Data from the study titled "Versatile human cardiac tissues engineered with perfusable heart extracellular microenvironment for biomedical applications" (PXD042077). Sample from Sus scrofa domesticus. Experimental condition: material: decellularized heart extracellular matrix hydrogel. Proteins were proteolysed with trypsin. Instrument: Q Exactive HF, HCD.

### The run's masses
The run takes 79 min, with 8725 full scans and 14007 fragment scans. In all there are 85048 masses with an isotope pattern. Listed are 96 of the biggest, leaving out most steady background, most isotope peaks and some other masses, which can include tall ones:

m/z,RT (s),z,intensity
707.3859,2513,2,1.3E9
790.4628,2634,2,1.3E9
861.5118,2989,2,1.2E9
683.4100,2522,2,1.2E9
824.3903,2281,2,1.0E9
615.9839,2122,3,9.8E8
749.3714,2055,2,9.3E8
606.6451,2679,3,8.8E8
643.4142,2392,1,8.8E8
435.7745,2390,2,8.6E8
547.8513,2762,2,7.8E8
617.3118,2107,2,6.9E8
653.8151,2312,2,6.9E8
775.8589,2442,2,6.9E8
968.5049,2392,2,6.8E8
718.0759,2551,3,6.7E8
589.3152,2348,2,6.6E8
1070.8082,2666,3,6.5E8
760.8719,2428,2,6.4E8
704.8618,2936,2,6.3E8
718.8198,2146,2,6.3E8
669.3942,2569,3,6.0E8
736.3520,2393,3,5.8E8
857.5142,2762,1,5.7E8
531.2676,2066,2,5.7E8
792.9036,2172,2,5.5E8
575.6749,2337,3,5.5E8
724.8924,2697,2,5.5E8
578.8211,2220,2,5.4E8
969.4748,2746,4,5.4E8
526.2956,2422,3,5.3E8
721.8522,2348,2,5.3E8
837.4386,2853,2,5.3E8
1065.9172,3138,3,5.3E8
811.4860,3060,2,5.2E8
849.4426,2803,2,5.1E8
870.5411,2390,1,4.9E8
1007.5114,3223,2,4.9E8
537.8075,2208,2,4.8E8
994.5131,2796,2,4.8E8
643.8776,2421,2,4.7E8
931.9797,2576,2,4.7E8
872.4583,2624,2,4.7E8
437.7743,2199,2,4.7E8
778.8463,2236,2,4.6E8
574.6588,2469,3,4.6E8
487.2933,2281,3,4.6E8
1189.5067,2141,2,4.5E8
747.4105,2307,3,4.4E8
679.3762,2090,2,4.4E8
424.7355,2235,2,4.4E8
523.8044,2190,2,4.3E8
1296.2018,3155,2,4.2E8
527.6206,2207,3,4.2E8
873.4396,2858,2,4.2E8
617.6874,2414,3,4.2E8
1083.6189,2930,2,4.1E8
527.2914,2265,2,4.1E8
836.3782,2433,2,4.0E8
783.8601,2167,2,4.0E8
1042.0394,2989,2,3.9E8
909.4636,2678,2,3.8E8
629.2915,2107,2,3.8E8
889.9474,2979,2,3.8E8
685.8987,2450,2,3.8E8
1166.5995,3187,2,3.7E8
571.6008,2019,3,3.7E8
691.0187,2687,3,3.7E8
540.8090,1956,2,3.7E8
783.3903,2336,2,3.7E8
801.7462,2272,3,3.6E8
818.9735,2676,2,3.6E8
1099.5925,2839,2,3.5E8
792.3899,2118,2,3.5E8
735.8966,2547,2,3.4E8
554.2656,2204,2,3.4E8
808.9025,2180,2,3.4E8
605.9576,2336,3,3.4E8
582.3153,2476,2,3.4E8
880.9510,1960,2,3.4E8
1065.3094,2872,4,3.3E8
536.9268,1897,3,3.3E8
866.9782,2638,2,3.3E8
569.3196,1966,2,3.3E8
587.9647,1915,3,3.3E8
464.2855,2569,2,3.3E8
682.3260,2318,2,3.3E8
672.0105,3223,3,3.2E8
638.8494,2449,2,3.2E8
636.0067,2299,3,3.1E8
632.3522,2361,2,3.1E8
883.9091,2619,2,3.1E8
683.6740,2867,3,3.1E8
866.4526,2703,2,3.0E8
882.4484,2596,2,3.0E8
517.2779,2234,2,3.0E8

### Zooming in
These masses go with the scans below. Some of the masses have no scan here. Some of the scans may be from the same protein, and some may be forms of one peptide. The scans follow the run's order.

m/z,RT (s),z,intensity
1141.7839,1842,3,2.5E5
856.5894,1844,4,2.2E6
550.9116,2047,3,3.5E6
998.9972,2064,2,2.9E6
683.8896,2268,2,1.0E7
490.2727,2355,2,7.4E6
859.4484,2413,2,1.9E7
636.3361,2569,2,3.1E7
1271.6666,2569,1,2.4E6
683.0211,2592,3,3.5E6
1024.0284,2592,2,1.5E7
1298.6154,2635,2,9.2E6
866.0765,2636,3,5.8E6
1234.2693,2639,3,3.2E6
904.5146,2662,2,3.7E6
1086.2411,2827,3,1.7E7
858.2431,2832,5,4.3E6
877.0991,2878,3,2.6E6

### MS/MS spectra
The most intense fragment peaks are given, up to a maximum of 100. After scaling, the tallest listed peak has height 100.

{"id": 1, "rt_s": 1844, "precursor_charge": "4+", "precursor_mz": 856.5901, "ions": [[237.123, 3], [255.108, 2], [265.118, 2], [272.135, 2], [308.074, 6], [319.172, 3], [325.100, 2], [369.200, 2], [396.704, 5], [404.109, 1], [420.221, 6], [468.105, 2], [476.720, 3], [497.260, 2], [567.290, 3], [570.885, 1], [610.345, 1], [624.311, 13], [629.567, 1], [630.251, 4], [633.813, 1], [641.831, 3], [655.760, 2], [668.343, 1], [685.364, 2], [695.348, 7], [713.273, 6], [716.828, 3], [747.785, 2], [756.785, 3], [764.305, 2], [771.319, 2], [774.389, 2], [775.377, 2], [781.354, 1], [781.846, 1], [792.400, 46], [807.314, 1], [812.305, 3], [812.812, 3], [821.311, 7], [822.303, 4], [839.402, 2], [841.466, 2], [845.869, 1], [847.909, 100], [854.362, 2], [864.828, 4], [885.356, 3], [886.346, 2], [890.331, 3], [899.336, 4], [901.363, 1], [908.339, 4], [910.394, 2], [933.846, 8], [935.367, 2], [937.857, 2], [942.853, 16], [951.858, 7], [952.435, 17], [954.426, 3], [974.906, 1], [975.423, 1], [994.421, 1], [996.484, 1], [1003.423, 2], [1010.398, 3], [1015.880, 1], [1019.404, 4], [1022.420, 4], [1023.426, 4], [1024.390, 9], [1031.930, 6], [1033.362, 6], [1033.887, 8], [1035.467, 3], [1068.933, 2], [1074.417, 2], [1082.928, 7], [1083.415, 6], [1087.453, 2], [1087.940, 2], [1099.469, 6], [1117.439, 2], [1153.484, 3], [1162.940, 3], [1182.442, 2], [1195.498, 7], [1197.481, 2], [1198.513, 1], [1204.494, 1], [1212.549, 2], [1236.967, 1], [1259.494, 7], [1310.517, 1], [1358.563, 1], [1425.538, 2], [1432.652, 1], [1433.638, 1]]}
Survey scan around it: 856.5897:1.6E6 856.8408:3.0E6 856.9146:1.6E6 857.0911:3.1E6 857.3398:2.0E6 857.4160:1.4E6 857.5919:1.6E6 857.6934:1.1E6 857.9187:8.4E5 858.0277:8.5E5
Top hit: DRPC(cam)QNGGHC(cam)QDSESSSYVC(cam)M(ox)C(cam)PAGFTGSR
Certainty: almost certain, 99%
Source protein: Basement membrane-specific heparan sulfate proteoglycan core protein (A0A481BCW8)
Peak assignments: 255.108 (b2-NH3) | 272.135 (b2) | 308.074 (int C(cam)M(ox)) | 319.172 (y3) | 396.704 (y8^2) | 420.221 (y4) | 468.105 (int C(cam)M(ox)C(cam)) | 476.720 (y9^2) | 567.290 (y5) | 624.311 (y6) | 630.251 (y11^2) | 655.760 (b11^2) | 695.348 (y7) | 713.273 (b12^2) | 747.785 (b13-H2O^2) | 756.785 (b13^2) | 771.319 (b6) | 774.389 (y8-H2O) | 775.377 (y8-NH3) | 792.400 (y8) | 812.305 (b14-H2O^2) | 812.812 (b14-H2O^2 13C) | 821.311 (b14^2) | 864.828 (b15^2) | 885.356 (b8) | 899.336 (b16-H2O^2) | 908.339 (b16^2) | 942.853 (b17-H2O^2) | 951.858 (b17^2) | 952.435 (y9) | 994.421 (a9) | 1022.420 (b9) | 1023.426 (b9 13C) | 1024.390 (b18-H2O^2) | 1035.467 (y10-CH4SO) | 1074.417 (b19-NH3^2) | 1082.928 (b19^2) | 1099.469 (y10) | 1162.940 (b20^2) | 1182.442 (b10) | 1195.498 (y11-CH4SO) | 1259.494 (y11) | 1310.517 (b11) | 1358.563 (y12) | 1425.538 (b12)

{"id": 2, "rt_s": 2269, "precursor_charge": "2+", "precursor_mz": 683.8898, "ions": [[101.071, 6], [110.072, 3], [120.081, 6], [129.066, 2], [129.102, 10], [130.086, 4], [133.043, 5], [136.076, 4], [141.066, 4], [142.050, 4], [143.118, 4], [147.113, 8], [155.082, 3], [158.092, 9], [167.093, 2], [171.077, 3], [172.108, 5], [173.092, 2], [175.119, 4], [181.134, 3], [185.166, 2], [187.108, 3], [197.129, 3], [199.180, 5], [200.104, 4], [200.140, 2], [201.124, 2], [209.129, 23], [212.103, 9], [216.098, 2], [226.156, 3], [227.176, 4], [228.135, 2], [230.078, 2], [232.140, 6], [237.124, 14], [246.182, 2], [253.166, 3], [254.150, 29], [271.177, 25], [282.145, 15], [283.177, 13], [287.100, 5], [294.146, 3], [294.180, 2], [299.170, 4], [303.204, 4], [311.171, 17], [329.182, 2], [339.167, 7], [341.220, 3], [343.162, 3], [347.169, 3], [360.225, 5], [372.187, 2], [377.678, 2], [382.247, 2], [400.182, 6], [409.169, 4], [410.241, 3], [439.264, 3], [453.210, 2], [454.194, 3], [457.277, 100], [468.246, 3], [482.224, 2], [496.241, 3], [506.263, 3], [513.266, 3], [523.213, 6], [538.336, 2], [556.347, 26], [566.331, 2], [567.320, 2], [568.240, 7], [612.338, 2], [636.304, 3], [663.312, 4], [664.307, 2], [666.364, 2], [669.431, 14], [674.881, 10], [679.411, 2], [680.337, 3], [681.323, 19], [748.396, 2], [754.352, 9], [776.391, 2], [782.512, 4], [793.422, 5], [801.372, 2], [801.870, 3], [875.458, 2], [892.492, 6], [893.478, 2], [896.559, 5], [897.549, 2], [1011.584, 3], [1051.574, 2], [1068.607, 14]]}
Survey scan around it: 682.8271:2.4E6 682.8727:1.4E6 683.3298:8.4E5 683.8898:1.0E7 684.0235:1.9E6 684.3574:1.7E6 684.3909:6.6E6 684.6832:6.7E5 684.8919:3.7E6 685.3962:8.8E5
Top hit: unknown

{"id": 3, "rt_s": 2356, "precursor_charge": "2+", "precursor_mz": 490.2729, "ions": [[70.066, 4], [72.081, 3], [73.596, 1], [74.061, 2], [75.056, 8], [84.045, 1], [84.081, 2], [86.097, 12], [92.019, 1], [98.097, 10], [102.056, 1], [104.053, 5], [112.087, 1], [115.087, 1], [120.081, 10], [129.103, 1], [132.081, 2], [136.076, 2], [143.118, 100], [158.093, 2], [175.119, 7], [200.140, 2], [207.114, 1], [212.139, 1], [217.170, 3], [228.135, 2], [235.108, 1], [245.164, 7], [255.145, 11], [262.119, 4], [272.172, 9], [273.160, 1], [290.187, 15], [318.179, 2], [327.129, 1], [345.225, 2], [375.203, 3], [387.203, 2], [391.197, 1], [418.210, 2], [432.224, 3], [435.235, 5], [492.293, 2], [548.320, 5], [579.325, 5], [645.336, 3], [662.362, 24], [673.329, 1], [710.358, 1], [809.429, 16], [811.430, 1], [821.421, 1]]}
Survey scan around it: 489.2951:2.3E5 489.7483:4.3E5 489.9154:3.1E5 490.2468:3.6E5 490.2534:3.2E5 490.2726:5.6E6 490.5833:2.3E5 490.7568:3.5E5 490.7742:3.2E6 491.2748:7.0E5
Top hit: (cam)-IFNLYPR
Certainty: highly likely, 85%
Source protein: Dihydropyrimidinase-related protein 3 (A0A480J4N5)
Peak assignments: 70.066 (immonium P) | 86.097 (immonium L/I) | 112.087 (immonium R-NH3) | 120.081 (immonium F) | 136.076 (immonium Y) | 143.118 (a1) | 158.093 (y1-NH3) | 175.119 (y1) | 200.140 (int NL-CO) | 228.135 (int NL) | 255.145 (y2-NH3) | 262.119 (int FN) | 272.172 (y2) | 290.187 (a2) | 318.179 (b2) | 375.203 (int FNL) | 391.197 (int NLY) | 418.210 (y3-NH3) | 432.224 (b3) | 435.235 (y3) | 548.320 (y4) | 645.336 (y5-NH3) | 662.362 (y5) | 809.429 (y6)

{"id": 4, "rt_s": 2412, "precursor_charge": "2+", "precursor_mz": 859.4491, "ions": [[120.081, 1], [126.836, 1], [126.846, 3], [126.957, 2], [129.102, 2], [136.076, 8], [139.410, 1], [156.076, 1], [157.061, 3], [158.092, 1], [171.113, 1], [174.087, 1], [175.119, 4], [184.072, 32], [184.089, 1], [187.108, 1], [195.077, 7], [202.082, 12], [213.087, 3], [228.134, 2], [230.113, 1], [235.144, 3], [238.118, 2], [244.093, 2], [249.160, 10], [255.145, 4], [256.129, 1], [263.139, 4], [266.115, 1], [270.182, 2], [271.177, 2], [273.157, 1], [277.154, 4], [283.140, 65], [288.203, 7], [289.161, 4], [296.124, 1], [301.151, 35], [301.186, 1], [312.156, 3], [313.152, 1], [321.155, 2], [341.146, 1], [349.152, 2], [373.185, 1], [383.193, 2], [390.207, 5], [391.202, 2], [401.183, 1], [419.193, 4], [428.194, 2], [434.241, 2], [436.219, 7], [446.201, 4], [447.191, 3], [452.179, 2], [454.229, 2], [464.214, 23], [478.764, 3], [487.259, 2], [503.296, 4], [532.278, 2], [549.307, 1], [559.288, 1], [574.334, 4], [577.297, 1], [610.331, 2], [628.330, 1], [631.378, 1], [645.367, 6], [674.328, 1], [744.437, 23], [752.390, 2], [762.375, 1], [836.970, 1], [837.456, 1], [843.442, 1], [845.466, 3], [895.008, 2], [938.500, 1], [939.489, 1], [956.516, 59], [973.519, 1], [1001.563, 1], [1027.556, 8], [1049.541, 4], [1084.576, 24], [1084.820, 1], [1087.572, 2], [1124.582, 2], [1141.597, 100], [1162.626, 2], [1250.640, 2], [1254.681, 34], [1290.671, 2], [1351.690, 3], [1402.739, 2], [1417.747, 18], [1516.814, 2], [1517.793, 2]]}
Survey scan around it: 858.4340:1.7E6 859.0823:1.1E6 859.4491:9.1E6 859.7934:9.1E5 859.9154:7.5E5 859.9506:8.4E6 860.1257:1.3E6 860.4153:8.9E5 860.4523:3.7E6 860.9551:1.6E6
Top hit: (cam)-GSVYIGGAPDVAALTGGR
Certainty: more likely than not, 70%
Source protein: Basement membrane-specific heparan sulfate proteoglycan core protein (A0A481BCW8), if the peptide is right
Peak assignments: 136.076 (immonium Y) | 158.092 (y1-NH3) | 171.113 (int IG) | 174.087 (a2) | 175.119 (y1) | 184.072 (b2-H2O) | 187.108 (int SV) | 202.082 (b2) | 213.087 (int PD) | 228.134 (int IGG) | 235.144 (int VY-CO) | 249.160 (int YI-CO) | 263.139 (int VY) | 273.157 (a3) | 277.154 (int YI) | 283.140 (b3-H2O) | 289.161 (y3) | 301.151 (b3) | 312.156 (int PDV) | 341.146 (int GAPD) | 373.185 (y4-NH3) | 383.193 (int APDV) | 390.207 (y4) | 436.219 (a4) | 446.201 (b4-H2O) | 454.229 (int PDVAA) | 464.214 (b4) | 478.764 (y10^2) | 503.296 (y5) | 549.307 (a5) | 559.288 (b5-H2O) | 574.334 (y6) | 577.297 (b5) | 645.367 (y7) | 744.437 (y8) | 762.375 (b8) | 938.500 (y10-H2O) | 939.489 (y10-NH3) | 956.516 (y10) | 1027.556 (y11) | 1084.576 (y12) | 1141.597 (y13) | 1254.681 (y14) | 1417.747 (y15) | 1516.814 (y16)

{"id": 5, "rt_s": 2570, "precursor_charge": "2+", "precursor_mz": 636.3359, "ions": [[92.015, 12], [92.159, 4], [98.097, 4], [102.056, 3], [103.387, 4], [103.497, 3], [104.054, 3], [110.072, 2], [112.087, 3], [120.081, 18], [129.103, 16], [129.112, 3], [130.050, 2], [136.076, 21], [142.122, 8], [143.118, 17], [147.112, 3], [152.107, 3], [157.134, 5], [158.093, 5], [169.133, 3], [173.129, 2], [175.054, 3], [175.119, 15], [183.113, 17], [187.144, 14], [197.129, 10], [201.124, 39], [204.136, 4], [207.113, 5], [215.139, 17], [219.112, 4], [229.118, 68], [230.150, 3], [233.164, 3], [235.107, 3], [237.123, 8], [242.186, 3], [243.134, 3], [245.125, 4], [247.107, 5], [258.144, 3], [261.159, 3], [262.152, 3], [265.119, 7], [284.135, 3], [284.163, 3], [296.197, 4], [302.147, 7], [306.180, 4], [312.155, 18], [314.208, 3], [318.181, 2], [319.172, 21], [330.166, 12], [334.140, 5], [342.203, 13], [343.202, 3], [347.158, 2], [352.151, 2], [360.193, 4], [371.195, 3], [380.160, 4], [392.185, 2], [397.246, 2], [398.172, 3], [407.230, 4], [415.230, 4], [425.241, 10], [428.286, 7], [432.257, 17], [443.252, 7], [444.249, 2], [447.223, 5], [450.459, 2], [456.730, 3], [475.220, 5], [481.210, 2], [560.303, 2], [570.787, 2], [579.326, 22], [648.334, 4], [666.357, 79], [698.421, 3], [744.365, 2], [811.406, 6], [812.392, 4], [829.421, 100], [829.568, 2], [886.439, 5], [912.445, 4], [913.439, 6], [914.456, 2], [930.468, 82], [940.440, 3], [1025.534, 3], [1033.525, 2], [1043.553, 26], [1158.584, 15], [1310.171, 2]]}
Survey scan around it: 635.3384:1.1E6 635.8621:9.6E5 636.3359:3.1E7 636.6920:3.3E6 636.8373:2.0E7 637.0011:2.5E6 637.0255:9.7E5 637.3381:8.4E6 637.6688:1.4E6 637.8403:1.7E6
Top hit: LDLTYSFLGSR
Certainty: almost certain, 99%
Source protein: Basement membrane-specific heparan sulfate proteoglycan core protein (A0A481BCW8)
Peak assignments: 112.087 (immonium R-NH3) | 120.081 (immonium F) | 136.076 (immonium Y) | 158.093 (y1-NH3) | 175.119 (y1) | 187.144 (int LT-CO) | 197.129 (int LT-H2O) | 201.124 (a2) | 207.113 (int SF-CO) | 215.139 (int LT) | 229.118 (b2) | 233.164 (int FL-CO) | 235.107 (int SF) | 237.123 (int TY-CO) | 245.125 (y2-NH3) | 247.107 (int TY-H2O) | 258.144 (int LGS) | 261.159 (int FL) | 262.152 (y2) | 265.119 (int TY) | 302.147 (y3-NH3) | 312.155 (int DLT-H2O) | 314.208 (a3) | 318.181 (int FLG) | 319.172 (y3) | 330.166 (int DLT) | 334.140 (int TYS-H2O) | 342.203 (b3) | 352.151 (int TYS) | 380.160 (int YSF-H2O) | 398.172 (int YSF) | 415.230 (y4-NH3) | 425.241 (b4-H2O) | 432.257 (y4) | 443.252 (b4) | 456.730 (y8-H2O^2) | 570.787 (y10-H2O^2) | 579.326 (y5) | 666.357 (y6) | 811.406 (y7-H2O) | 812.392 (y7-NH3) | 829.421 (y7) | 913.439 (y8-NH3) | 930.468 (y8) | 1025.534 (y9-H2O) | 1043.553 (y9) | 1158.584 (y10)

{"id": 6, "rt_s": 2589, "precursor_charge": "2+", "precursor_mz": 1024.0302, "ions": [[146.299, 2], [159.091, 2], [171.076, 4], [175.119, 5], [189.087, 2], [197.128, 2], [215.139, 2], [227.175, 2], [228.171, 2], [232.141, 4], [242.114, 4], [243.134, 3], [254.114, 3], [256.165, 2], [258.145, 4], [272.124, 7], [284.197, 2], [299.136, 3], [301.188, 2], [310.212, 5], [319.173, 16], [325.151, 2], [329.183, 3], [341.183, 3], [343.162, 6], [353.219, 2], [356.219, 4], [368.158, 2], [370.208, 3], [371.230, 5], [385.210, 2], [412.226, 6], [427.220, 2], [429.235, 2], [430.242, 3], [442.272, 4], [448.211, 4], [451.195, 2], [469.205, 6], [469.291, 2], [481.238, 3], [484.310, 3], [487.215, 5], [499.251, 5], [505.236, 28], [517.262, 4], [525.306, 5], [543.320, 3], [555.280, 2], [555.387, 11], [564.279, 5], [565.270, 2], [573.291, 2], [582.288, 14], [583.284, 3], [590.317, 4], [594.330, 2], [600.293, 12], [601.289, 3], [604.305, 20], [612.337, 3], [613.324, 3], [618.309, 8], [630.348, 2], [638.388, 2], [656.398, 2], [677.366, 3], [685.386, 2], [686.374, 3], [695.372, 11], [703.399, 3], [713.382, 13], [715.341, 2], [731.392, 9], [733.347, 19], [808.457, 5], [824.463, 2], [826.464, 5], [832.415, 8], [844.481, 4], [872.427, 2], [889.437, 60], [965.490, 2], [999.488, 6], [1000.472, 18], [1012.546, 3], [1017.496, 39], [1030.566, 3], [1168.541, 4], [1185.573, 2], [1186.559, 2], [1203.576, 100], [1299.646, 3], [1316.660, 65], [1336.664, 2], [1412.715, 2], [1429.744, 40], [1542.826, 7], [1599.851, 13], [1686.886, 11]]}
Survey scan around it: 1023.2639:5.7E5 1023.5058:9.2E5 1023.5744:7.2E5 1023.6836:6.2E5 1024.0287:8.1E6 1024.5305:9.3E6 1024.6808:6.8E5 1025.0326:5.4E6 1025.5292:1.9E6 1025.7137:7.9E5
Top hit: TSTASGLLLWQGVEVGESGR
Certainty: almost certain, 99%
Source protein: Basement membrane-specific heparan sulfate proteoglycan core protein (A0A481BCW8)
Peak assignments: 159.091 (immonium W) | 171.076 (b2-H2O) | 175.119 (y1) | 189.087 (b2) | 227.175 (int LL) | 232.141 (y2) | 258.145 (int SGL) | 272.124 (b3-H2O) | 284.197 (int GLL) | 319.173 (y3) | 329.183 (int ASGL) | 343.162 (b4-H2O) | 371.230 (int SGLL) | 385.210 (int GVEV) | 487.215 (b6-H2O) | 505.236 (y5) | 590.317 (a7) | 600.293 (b7-H2O) | 604.305 (y6) | 618.309 (b7) | 703.399 (a8) | 713.382 (b8-H2O) | 715.341 (y7-H2O) | 731.392 (b8) | 733.347 (y7) | 826.464 (b9-H2O) | 832.415 (y8) | 844.481 (b9) | 889.437 (y9) | 999.488 (y10-H2O) | 1000.472 (y10-NH3) | 1012.546 (b10-H2O) | 1017.496 (y10) | 1030.566 (b10) | 1185.573 (y11-H2O) | 1186.559 (y11-NH3) | 1203.576 (y11) | 1316.660 (y12) | 1412.715 (y13-NH3) | 1429.744 (y13) | 1542.826 (b15) | 1599.851 (b16) | 1686.886 (y16)

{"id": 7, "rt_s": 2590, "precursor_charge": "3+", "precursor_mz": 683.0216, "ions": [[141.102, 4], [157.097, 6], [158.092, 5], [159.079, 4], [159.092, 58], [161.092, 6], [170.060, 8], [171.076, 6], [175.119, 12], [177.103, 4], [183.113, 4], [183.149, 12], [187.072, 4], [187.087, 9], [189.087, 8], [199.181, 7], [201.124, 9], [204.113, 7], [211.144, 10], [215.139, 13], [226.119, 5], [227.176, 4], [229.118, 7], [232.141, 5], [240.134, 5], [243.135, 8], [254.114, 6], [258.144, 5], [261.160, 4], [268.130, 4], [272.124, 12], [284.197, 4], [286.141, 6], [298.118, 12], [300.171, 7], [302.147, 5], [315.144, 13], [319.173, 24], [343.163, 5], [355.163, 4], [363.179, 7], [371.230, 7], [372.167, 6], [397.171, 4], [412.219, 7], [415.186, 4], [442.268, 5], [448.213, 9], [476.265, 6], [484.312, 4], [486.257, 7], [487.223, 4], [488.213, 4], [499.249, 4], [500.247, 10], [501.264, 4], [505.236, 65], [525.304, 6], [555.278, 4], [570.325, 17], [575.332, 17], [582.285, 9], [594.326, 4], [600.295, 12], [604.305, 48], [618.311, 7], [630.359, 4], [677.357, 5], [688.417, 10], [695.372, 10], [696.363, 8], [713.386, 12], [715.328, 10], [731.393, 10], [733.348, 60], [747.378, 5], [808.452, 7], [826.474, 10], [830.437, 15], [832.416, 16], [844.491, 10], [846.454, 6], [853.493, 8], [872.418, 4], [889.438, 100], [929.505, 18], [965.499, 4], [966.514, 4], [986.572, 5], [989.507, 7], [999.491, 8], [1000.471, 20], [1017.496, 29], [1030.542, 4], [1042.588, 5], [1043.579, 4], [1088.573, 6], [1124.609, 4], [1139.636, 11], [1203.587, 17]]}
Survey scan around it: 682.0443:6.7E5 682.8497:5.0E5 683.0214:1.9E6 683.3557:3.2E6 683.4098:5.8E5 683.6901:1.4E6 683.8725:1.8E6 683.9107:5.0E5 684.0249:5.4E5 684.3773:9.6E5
Same neutral mass as scan 6, at another charge and at about the same time. The peaks in common include scan 6's y2, y3, y5, y6, y7, y8, y9 and y10.
Top hit: TSTASGLLLWQGVEVGESGR
Certainty: almost certain, 99%
Source protein: Basement membrane-specific heparan sulfate proteoglycan core protein (A0A481BCW8)
Peak assignments: 157.097 (int GV) | 158.092 (y1-NH3) | 159.092 (immonium W) | 161.092 (a2) | 171.076 (b2-H2O) | 175.119 (y1) | 187.072 (int GE) | 189.087 (b2) | 199.181 (int LL-CO) | 201.124 (int VE-CO) | 227.176 (int LL) | 229.118 (int VE) | 232.141 (y2) | 240.134 (int SGL-H2O) | 258.144 (int SGL) | 268.130 (int GVE-H2O) | 272.124 (b3-H2O) | 284.197 (int GLL) | 286.141 (int GVE) | 300.171 (int LW) | 302.147 (y3-NH3) | 315.144 (int WQ) | 319.173 (y3) | 343.163 (b4-H2O) | 371.230 (int SGLL) | 372.167 (int WQG) | 415.186 (int EVGE) | 448.213 (y4) | 488.213 (y5-NH3) | 500.247 (y10-H2O^2) | 505.236 (y5) | 600.295 (b7-H2O) | 604.305 (y6) | 618.311 (b7) | 713.386 (b8-H2O) | 731.393 (b8) | 733.348 (y7) | 826.474 (b9-H2O) | 832.416 (y8) | 872.418 (y9-NH3) | 889.438 (y9) | 999.491 (y10-H2O) | 1000.471 (y10-NH3) | 1017.496 (y10)

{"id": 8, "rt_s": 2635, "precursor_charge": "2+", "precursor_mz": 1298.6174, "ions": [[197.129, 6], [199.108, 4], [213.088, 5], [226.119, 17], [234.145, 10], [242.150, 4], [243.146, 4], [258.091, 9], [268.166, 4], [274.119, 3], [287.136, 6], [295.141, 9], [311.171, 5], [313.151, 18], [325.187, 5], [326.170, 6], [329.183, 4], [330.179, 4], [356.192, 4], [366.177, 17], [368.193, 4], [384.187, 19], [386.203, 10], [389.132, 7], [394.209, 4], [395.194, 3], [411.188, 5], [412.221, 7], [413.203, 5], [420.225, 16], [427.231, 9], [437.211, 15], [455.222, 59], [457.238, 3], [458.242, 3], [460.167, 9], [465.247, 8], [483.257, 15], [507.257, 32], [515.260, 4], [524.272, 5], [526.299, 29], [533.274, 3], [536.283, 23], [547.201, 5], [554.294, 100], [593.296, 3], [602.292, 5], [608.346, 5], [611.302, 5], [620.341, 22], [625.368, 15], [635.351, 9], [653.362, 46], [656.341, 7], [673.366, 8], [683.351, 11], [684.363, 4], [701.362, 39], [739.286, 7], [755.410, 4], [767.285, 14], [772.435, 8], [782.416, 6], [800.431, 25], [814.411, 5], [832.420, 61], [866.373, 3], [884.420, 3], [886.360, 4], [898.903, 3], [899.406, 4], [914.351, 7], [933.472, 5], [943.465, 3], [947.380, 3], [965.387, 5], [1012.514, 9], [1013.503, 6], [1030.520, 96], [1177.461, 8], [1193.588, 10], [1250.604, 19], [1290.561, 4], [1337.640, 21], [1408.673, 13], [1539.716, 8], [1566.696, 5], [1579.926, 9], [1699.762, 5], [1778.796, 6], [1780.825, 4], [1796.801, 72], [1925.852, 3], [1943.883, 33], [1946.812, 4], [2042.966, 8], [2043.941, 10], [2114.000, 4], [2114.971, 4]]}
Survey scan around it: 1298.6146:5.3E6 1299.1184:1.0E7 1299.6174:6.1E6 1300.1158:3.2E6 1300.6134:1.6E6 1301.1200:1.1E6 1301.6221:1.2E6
Top hit: VPAGSAAVFPC(cam)MASGYPTPDISWSK
Certainty: almost certain, 99%
Source protein: Basement membrane-specific heparan sulfate proteoglycan core protein (A0A481BCW8)
Peak assignments: 197.129 (b2) | 199.108 (int PT) | 213.088 (int PD) | 226.119 (int PAG) | 234.145 (y2) | 242.150 (int AAV) | 258.091 (int PC(cam)) | 268.166 (b3) | 274.119 (int SW) | 287.136 (int AGSA) | 313.151 (int PAGS) | 325.187 (b4) | 326.170 (int PDI) | 329.183 (int SAAV) | 384.187 (int PAGSA) | 389.132 (int PC(cam)M) | 394.209 (b5-H2O) | 411.188 (int PTPD) | 412.221 (b5) | 413.203 (int PDIS) | 420.225 (y3) | 455.222 (int PAGSAA) | 460.167 (int PC(cam)MA) | 465.247 (b6-H2O) | 483.257 (b6) | 507.257 (y4) | 524.272 (int PTPDI) | 526.299 (a7) | 536.283 (b7-H2O) | 547.201 (int PC(cam)MAS) | 554.294 (b7) | 611.302 (int PTPDIS) | 620.341 (y5) | 625.368 (a8) | 635.351 (b8-H2O) | 653.362 (b8) | 772.435 (a9) | 782.416 (b9-H2O) | 800.431 (b9) | 814.411 (y7-H2O) | 832.420 (y7) | 898.903 (y16^2) | 899.406 (y16^2 13C) | 933.472 (y8) | 1012.514 (y9-H2O) | 1013.503 (y9-NH3) | 1030.520 (y9) | 1193.588 (y10) | 1250.604 (y11) | 1337.640 (y12) | 1408.673 (y13) | 1539.716 (y14) | 1566.696 (b16) | 1699.762 (y15) | 1778.796 (y16-H2O) | 1796.801 (y16) | 1925.852 (y17-H2O) | 1943.883 (y17)

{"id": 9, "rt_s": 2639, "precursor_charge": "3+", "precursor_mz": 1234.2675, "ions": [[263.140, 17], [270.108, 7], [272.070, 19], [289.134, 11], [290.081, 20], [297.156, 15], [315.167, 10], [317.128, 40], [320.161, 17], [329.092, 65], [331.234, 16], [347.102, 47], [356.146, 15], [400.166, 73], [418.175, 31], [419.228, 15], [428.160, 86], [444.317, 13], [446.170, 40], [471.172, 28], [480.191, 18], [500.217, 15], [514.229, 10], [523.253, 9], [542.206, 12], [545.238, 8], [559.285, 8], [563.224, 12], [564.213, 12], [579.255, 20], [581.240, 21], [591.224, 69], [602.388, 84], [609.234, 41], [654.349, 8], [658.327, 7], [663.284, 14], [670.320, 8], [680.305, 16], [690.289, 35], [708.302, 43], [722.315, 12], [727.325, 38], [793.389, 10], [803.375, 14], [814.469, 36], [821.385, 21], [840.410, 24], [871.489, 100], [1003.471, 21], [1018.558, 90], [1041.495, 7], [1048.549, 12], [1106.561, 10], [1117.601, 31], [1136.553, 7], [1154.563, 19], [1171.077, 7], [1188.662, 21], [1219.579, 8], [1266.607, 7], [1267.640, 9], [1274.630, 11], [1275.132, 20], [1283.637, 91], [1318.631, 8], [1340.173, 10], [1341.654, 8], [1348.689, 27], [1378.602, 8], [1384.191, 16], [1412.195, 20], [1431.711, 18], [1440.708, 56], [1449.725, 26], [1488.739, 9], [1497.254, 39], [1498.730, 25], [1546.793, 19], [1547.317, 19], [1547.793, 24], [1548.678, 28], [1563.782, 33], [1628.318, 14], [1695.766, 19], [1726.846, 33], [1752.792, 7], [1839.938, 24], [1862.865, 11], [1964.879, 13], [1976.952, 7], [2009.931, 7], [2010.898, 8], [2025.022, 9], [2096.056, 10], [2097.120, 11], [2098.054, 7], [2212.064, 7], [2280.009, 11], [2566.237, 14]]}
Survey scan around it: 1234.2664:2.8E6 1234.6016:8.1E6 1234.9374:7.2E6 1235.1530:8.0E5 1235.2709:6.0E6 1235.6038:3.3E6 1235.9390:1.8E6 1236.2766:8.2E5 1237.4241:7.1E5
Top hit: EC(cam)GVYVIGGSIPEEDAGKLYNTC(cam)AVFGPDGTLLAK
Certainty: almost certain, 99%
Source protein: Omega-amidase NIT2 (NIT2, A0A4X1UTE7)
Peak assignments: 263.140 (int VY) | 270.108 (int GPD) | 272.070 (b2-H2O) | 290.081 (b2) | 315.167 (int IGGS) | 317.128 (int C(cam)GV) | 320.161 (int GVY) | 329.092 (b3-H2O) | 331.234 (y3) | 347.102 (b3) | 356.146 (int PEE) | 418.175 (a4) | 419.228 (int GVYV) | 428.160 (b4-H2O) | 444.317 (y4) | 446.170 (b4) | 471.172 (int PEED) | 480.191 (int C(cam)GVY) | 542.206 (int PEEDA) | 581.240 (a5) | 591.224 (b5-H2O) | 602.388 (y6) | 609.234 (b5) | 680.305 (a6) | 690.289 (b6-H2O) | 708.302 (b6) | 793.389 (a7) | 803.375 (b7-H2O) | 814.469 (y8) | 821.385 (b7) | 871.489 (y9) | 1018.558 (y10) | 1048.549 (y20^2) | 1188.662 (y12) | 1274.630 (y24-H2O^2) | 1275.132 (y24-H2O^2 13C) | 1283.637 (y24^2) | 1340.173 (y25^2) | 1348.689 (y13) | 1412.195 (y27^2) | 1440.708 (y28^2) | 1488.739 (y29-NH3^2) | 1497.254 (y29^2) | 1546.793 (y30^2) | 1563.782 (y15) | 1628.318 (y31^2) | 1726.846 (y16) | 1839.938 (y17) | 2566.237 (y24)

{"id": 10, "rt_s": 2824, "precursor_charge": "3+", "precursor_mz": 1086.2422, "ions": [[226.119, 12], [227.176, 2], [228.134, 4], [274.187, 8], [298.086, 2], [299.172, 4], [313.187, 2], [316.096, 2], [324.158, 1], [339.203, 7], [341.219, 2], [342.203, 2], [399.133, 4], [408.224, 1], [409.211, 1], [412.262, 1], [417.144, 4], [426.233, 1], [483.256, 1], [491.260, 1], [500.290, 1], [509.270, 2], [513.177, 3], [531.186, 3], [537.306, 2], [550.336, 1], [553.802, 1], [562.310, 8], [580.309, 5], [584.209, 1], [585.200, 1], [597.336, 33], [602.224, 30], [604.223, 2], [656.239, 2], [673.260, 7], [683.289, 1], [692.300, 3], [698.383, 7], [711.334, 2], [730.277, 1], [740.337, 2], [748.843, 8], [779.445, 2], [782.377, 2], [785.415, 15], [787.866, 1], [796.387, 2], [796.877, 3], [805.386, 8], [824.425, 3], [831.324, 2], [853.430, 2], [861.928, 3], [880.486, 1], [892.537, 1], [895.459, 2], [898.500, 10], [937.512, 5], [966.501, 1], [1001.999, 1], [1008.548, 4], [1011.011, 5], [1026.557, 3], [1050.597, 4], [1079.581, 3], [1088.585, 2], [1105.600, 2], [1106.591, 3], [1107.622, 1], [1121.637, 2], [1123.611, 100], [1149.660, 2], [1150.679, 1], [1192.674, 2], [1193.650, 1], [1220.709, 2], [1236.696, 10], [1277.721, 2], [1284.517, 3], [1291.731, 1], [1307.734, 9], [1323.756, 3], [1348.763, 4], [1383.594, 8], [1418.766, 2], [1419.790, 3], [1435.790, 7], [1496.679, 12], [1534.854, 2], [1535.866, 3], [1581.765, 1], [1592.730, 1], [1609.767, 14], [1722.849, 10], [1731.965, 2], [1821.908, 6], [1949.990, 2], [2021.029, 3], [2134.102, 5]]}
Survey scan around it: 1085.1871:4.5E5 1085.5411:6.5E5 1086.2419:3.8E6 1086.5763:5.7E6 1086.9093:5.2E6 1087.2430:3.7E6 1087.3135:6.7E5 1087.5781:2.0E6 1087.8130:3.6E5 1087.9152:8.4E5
Top hit: C(pyrocam)TATNAAGTTQSHVLLLVQALPQISTPPEVR
Certainty: more likely than not, 70%
Source protein: Basement membrane-specific heparan sulfate proteoglycan core protein (A0A481BCW8), if the peptide is right
Peak assignments: 226.119 (int PQ) | 227.176 (int LL) | 228.134 (int VQ) | 274.187 (y2) | 298.086 (b3-H2O) | 299.172 (y5^2) | 313.187 (int QAL) | 316.096 (b3) | 324.158 (int PPE) | 339.203 (int LPQ) | 341.219 (int LVQ) | 399.133 (b4-H2O) | 417.144 (b4) | 426.233 (int PQIS) | 483.256 (y4-NH3) | 513.177 (b5-H2O) | 531.186 (b5) | 562.310 (y10^2) | 580.309 (y5-NH3) | 584.209 (b6-H2O) | 585.200 (b6-NH3) | 597.336 (y5) | 602.224 (b6) | 656.239 (b7-NH3) | 673.260 (b7) | 692.300 (b14^2) | 698.383 (y6) | 730.277 (b8) | 740.337 (b15-NH3^2) | 748.843 (b15^2) | 785.415 (y7) | 796.387 (b16-H2O^2) | 796.877 (b16-NH3^2) | 805.386 (b16^2) | 831.324 (b9) | 861.928 (b17^2) | 880.486 (y8-H2O) | 898.500 (y8) | 1001.999 (b20-H2O^2) | 1008.548 (y9-H2O) | 1011.011 (b20^2) | 1026.557 (y9) | 1105.600 (y10-H2O) | 1106.591 (y10-NH3) | 1123.611 (y10) | 1236.696 (y11) | 1284.517 (b13) | 1307.734 (y12) | 1383.594 (b14) | 1418.766 (y13-NH3) | 1435.790 (y13) | 1496.679 (b15) | 1534.854 (y14) | 1535.866 (y14 13C) | 1581.765 (a16) | 1592.730 (b16-NH3) | 1609.767 (b16) | 1722.849 (b17) | 1821.908 (b18) | 1949.990 (b19) | 2021.029 (b20) | 2134.102 (b21)

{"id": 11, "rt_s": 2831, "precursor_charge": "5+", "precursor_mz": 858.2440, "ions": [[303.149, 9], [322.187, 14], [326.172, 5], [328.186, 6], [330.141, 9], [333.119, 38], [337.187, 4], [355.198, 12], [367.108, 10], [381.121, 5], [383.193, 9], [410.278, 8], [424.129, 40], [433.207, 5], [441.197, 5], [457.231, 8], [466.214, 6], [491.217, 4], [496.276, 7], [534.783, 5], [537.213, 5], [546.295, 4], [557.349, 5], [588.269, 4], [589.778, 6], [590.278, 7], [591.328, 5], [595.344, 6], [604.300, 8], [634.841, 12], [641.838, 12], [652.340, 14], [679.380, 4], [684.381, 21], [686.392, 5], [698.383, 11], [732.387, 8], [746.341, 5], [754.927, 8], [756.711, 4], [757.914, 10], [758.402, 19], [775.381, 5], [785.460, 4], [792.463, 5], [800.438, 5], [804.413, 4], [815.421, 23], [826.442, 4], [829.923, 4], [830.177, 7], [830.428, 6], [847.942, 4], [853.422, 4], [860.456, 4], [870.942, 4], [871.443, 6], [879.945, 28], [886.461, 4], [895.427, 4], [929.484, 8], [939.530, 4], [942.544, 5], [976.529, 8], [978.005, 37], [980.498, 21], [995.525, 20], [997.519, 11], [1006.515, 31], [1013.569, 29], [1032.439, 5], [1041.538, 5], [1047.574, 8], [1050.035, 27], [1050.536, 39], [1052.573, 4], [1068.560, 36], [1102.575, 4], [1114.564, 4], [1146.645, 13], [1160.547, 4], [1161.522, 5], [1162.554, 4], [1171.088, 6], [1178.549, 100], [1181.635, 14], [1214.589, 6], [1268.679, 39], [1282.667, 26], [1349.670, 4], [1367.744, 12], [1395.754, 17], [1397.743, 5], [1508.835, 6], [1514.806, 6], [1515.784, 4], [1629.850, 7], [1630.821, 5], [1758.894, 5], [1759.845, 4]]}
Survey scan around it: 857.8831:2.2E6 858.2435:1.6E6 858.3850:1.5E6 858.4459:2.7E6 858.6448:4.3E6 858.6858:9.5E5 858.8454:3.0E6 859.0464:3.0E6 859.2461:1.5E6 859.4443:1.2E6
Top hit: unassigned

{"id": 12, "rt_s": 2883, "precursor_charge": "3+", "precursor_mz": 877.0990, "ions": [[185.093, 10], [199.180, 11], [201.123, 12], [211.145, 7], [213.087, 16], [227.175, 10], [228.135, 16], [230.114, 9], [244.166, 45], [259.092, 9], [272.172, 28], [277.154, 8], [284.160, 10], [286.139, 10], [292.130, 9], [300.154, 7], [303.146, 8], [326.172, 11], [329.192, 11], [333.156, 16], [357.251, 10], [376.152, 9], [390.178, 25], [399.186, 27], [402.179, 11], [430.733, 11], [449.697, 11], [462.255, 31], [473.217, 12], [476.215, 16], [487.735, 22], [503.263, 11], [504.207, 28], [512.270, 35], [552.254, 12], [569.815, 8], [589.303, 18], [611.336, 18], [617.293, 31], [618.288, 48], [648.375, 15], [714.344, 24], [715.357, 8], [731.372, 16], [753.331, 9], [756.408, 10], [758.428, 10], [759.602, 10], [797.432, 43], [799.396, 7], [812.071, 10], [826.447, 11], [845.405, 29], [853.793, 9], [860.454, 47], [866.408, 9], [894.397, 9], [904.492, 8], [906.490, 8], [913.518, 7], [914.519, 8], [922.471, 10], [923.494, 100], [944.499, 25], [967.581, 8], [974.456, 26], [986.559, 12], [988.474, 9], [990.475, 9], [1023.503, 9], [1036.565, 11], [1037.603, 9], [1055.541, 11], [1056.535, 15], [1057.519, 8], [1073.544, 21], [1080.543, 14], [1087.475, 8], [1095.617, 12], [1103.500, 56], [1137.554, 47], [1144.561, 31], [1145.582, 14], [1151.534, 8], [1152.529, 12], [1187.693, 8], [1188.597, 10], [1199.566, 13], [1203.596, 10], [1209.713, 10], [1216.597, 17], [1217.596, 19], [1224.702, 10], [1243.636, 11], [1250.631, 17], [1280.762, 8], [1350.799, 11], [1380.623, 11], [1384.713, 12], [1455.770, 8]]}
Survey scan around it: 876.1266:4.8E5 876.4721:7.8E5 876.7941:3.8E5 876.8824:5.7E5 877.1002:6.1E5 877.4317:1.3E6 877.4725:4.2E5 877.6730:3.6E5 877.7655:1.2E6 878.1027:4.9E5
Top hit: (cam)-FQGLDLNEELYLGGYPDYGAIPK
Certainty: more likely than not, 70%
Source protein: Basement membrane-specific heparan sulfate proteoglycan core protein (A0A481BCW8), if the peptide is right
Peak assignments: 228.135 (int LGG) | 244.166 (y2) | 286.139 (int GLD) | 292.130 (int YGA) | 333.156 (b2) | 357.251 (y3) | 376.152 (int YPD) | 390.178 (b3) | 430.733 (y8^2) | 503.263 (b4) | 504.207 (int PDYGA) | 512.270 (y9^2) | 617.293 (int PDYGAI) | 618.288 (b5) | 648.375 (y6) | 714.344 (b6-NH3) | 731.372 (b6) | 845.405 (b7) | 860.454 (y8) | 974.456 (b8) | 1023.503 (y9) | 1080.543 (y10) | 1103.500 (b9) | 1137.554 (y11) | 1188.597 (a10) | 1199.566 (b10-NH3) | 1216.597 (b10) | 1217.596 (b10 13C) | 1250.631 (y12)

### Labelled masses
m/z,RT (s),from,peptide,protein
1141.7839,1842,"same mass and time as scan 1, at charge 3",DRPC(cam)QNGGHC(cam)QDSESSSYVC(cam)M(ox)C(cam)PAGFTGSR,Basement membrane-specific heparan sulfate proteoglycan core protein (A0A481BCW8)
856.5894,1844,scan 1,DRPC(cam)QNGGHC(cam)QDSESSSYVC(cam)M(ox)C(cam)PAGFTGSR,Basement membrane-specific heparan sulfate proteoglycan core protein (A0A481BCW8)
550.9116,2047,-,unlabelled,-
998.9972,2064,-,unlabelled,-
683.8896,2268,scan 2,unlabelled,-
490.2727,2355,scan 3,(cam)-IFNLYPR,Dihydropyrimidinase-related protein 3 (A0A480J4N5)
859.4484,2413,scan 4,(cam)-GSVYIGGAPDVAALTGGR (uncertain),"Basement membrane-specific heparan sulfate proteoglycan core protein (A0A481BCW8), if the peptide is right"
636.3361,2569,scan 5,LDLTYSFLGSR,Basement membrane-specific heparan sulfate proteoglycan core protein (A0A481BCW8)
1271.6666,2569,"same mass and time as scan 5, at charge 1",LDLTYSFLGSR,Basement membrane-specific heparan sulfate proteoglycan core protein (A0A481BCW8)
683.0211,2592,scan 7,TSTASGLLLWQGVEVGESGR,Basement membrane-specific heparan sulfate proteoglycan core protein (A0A481BCW8)
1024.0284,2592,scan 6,TSTASGLLLWQGVEVGESGR,Basement membrane-specific heparan sulfate proteoglycan core protein (A0A481BCW8)
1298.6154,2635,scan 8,VPAGSAAVFPC(cam)MASGYPTPDISWSK,Basement membrane-specific heparan sulfate proteoglycan core protein (A0A481BCW8)
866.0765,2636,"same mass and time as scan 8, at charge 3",VPAGSAAVFPC(cam)MASGYPTPDISWSK,Basement membrane-specific heparan sulfate proteoglycan core protein (A0A481BCW8)
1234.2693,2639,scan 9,EC(cam)GVYVIGGSIPEEDAGKLYNTC(cam)AVFGPDGTLLAK,NIT2
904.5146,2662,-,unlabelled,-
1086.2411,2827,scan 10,C(pyrocam)TATNAAGTTQSHVLLLVQALPQISTPPEVR (uncertain),"Basement membrane-specific heparan sulfate proteoglycan core protein (A0A481BCW8), if the peptide is right"
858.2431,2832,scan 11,unlabelled,-
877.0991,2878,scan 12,(cam)-FQGLDLNEELYLGGYPDYGAIPK (uncertain),"Basement membrane-specific heparan sulfate proteoglycan core protein (A0A481BCW8), if the peptide is right"

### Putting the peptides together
- Scans 1, 5, 6, 7 and 8: 4 peptides of Basement membrane-specific heparan sulfate proteoglycan core protein (A0A481BCW8). These scans cover residues 3598-3622, 3862-3891, 4099-4109 and 4248-4267 of its 4403 residues. Scans 4, 10 and 12 may belong here too.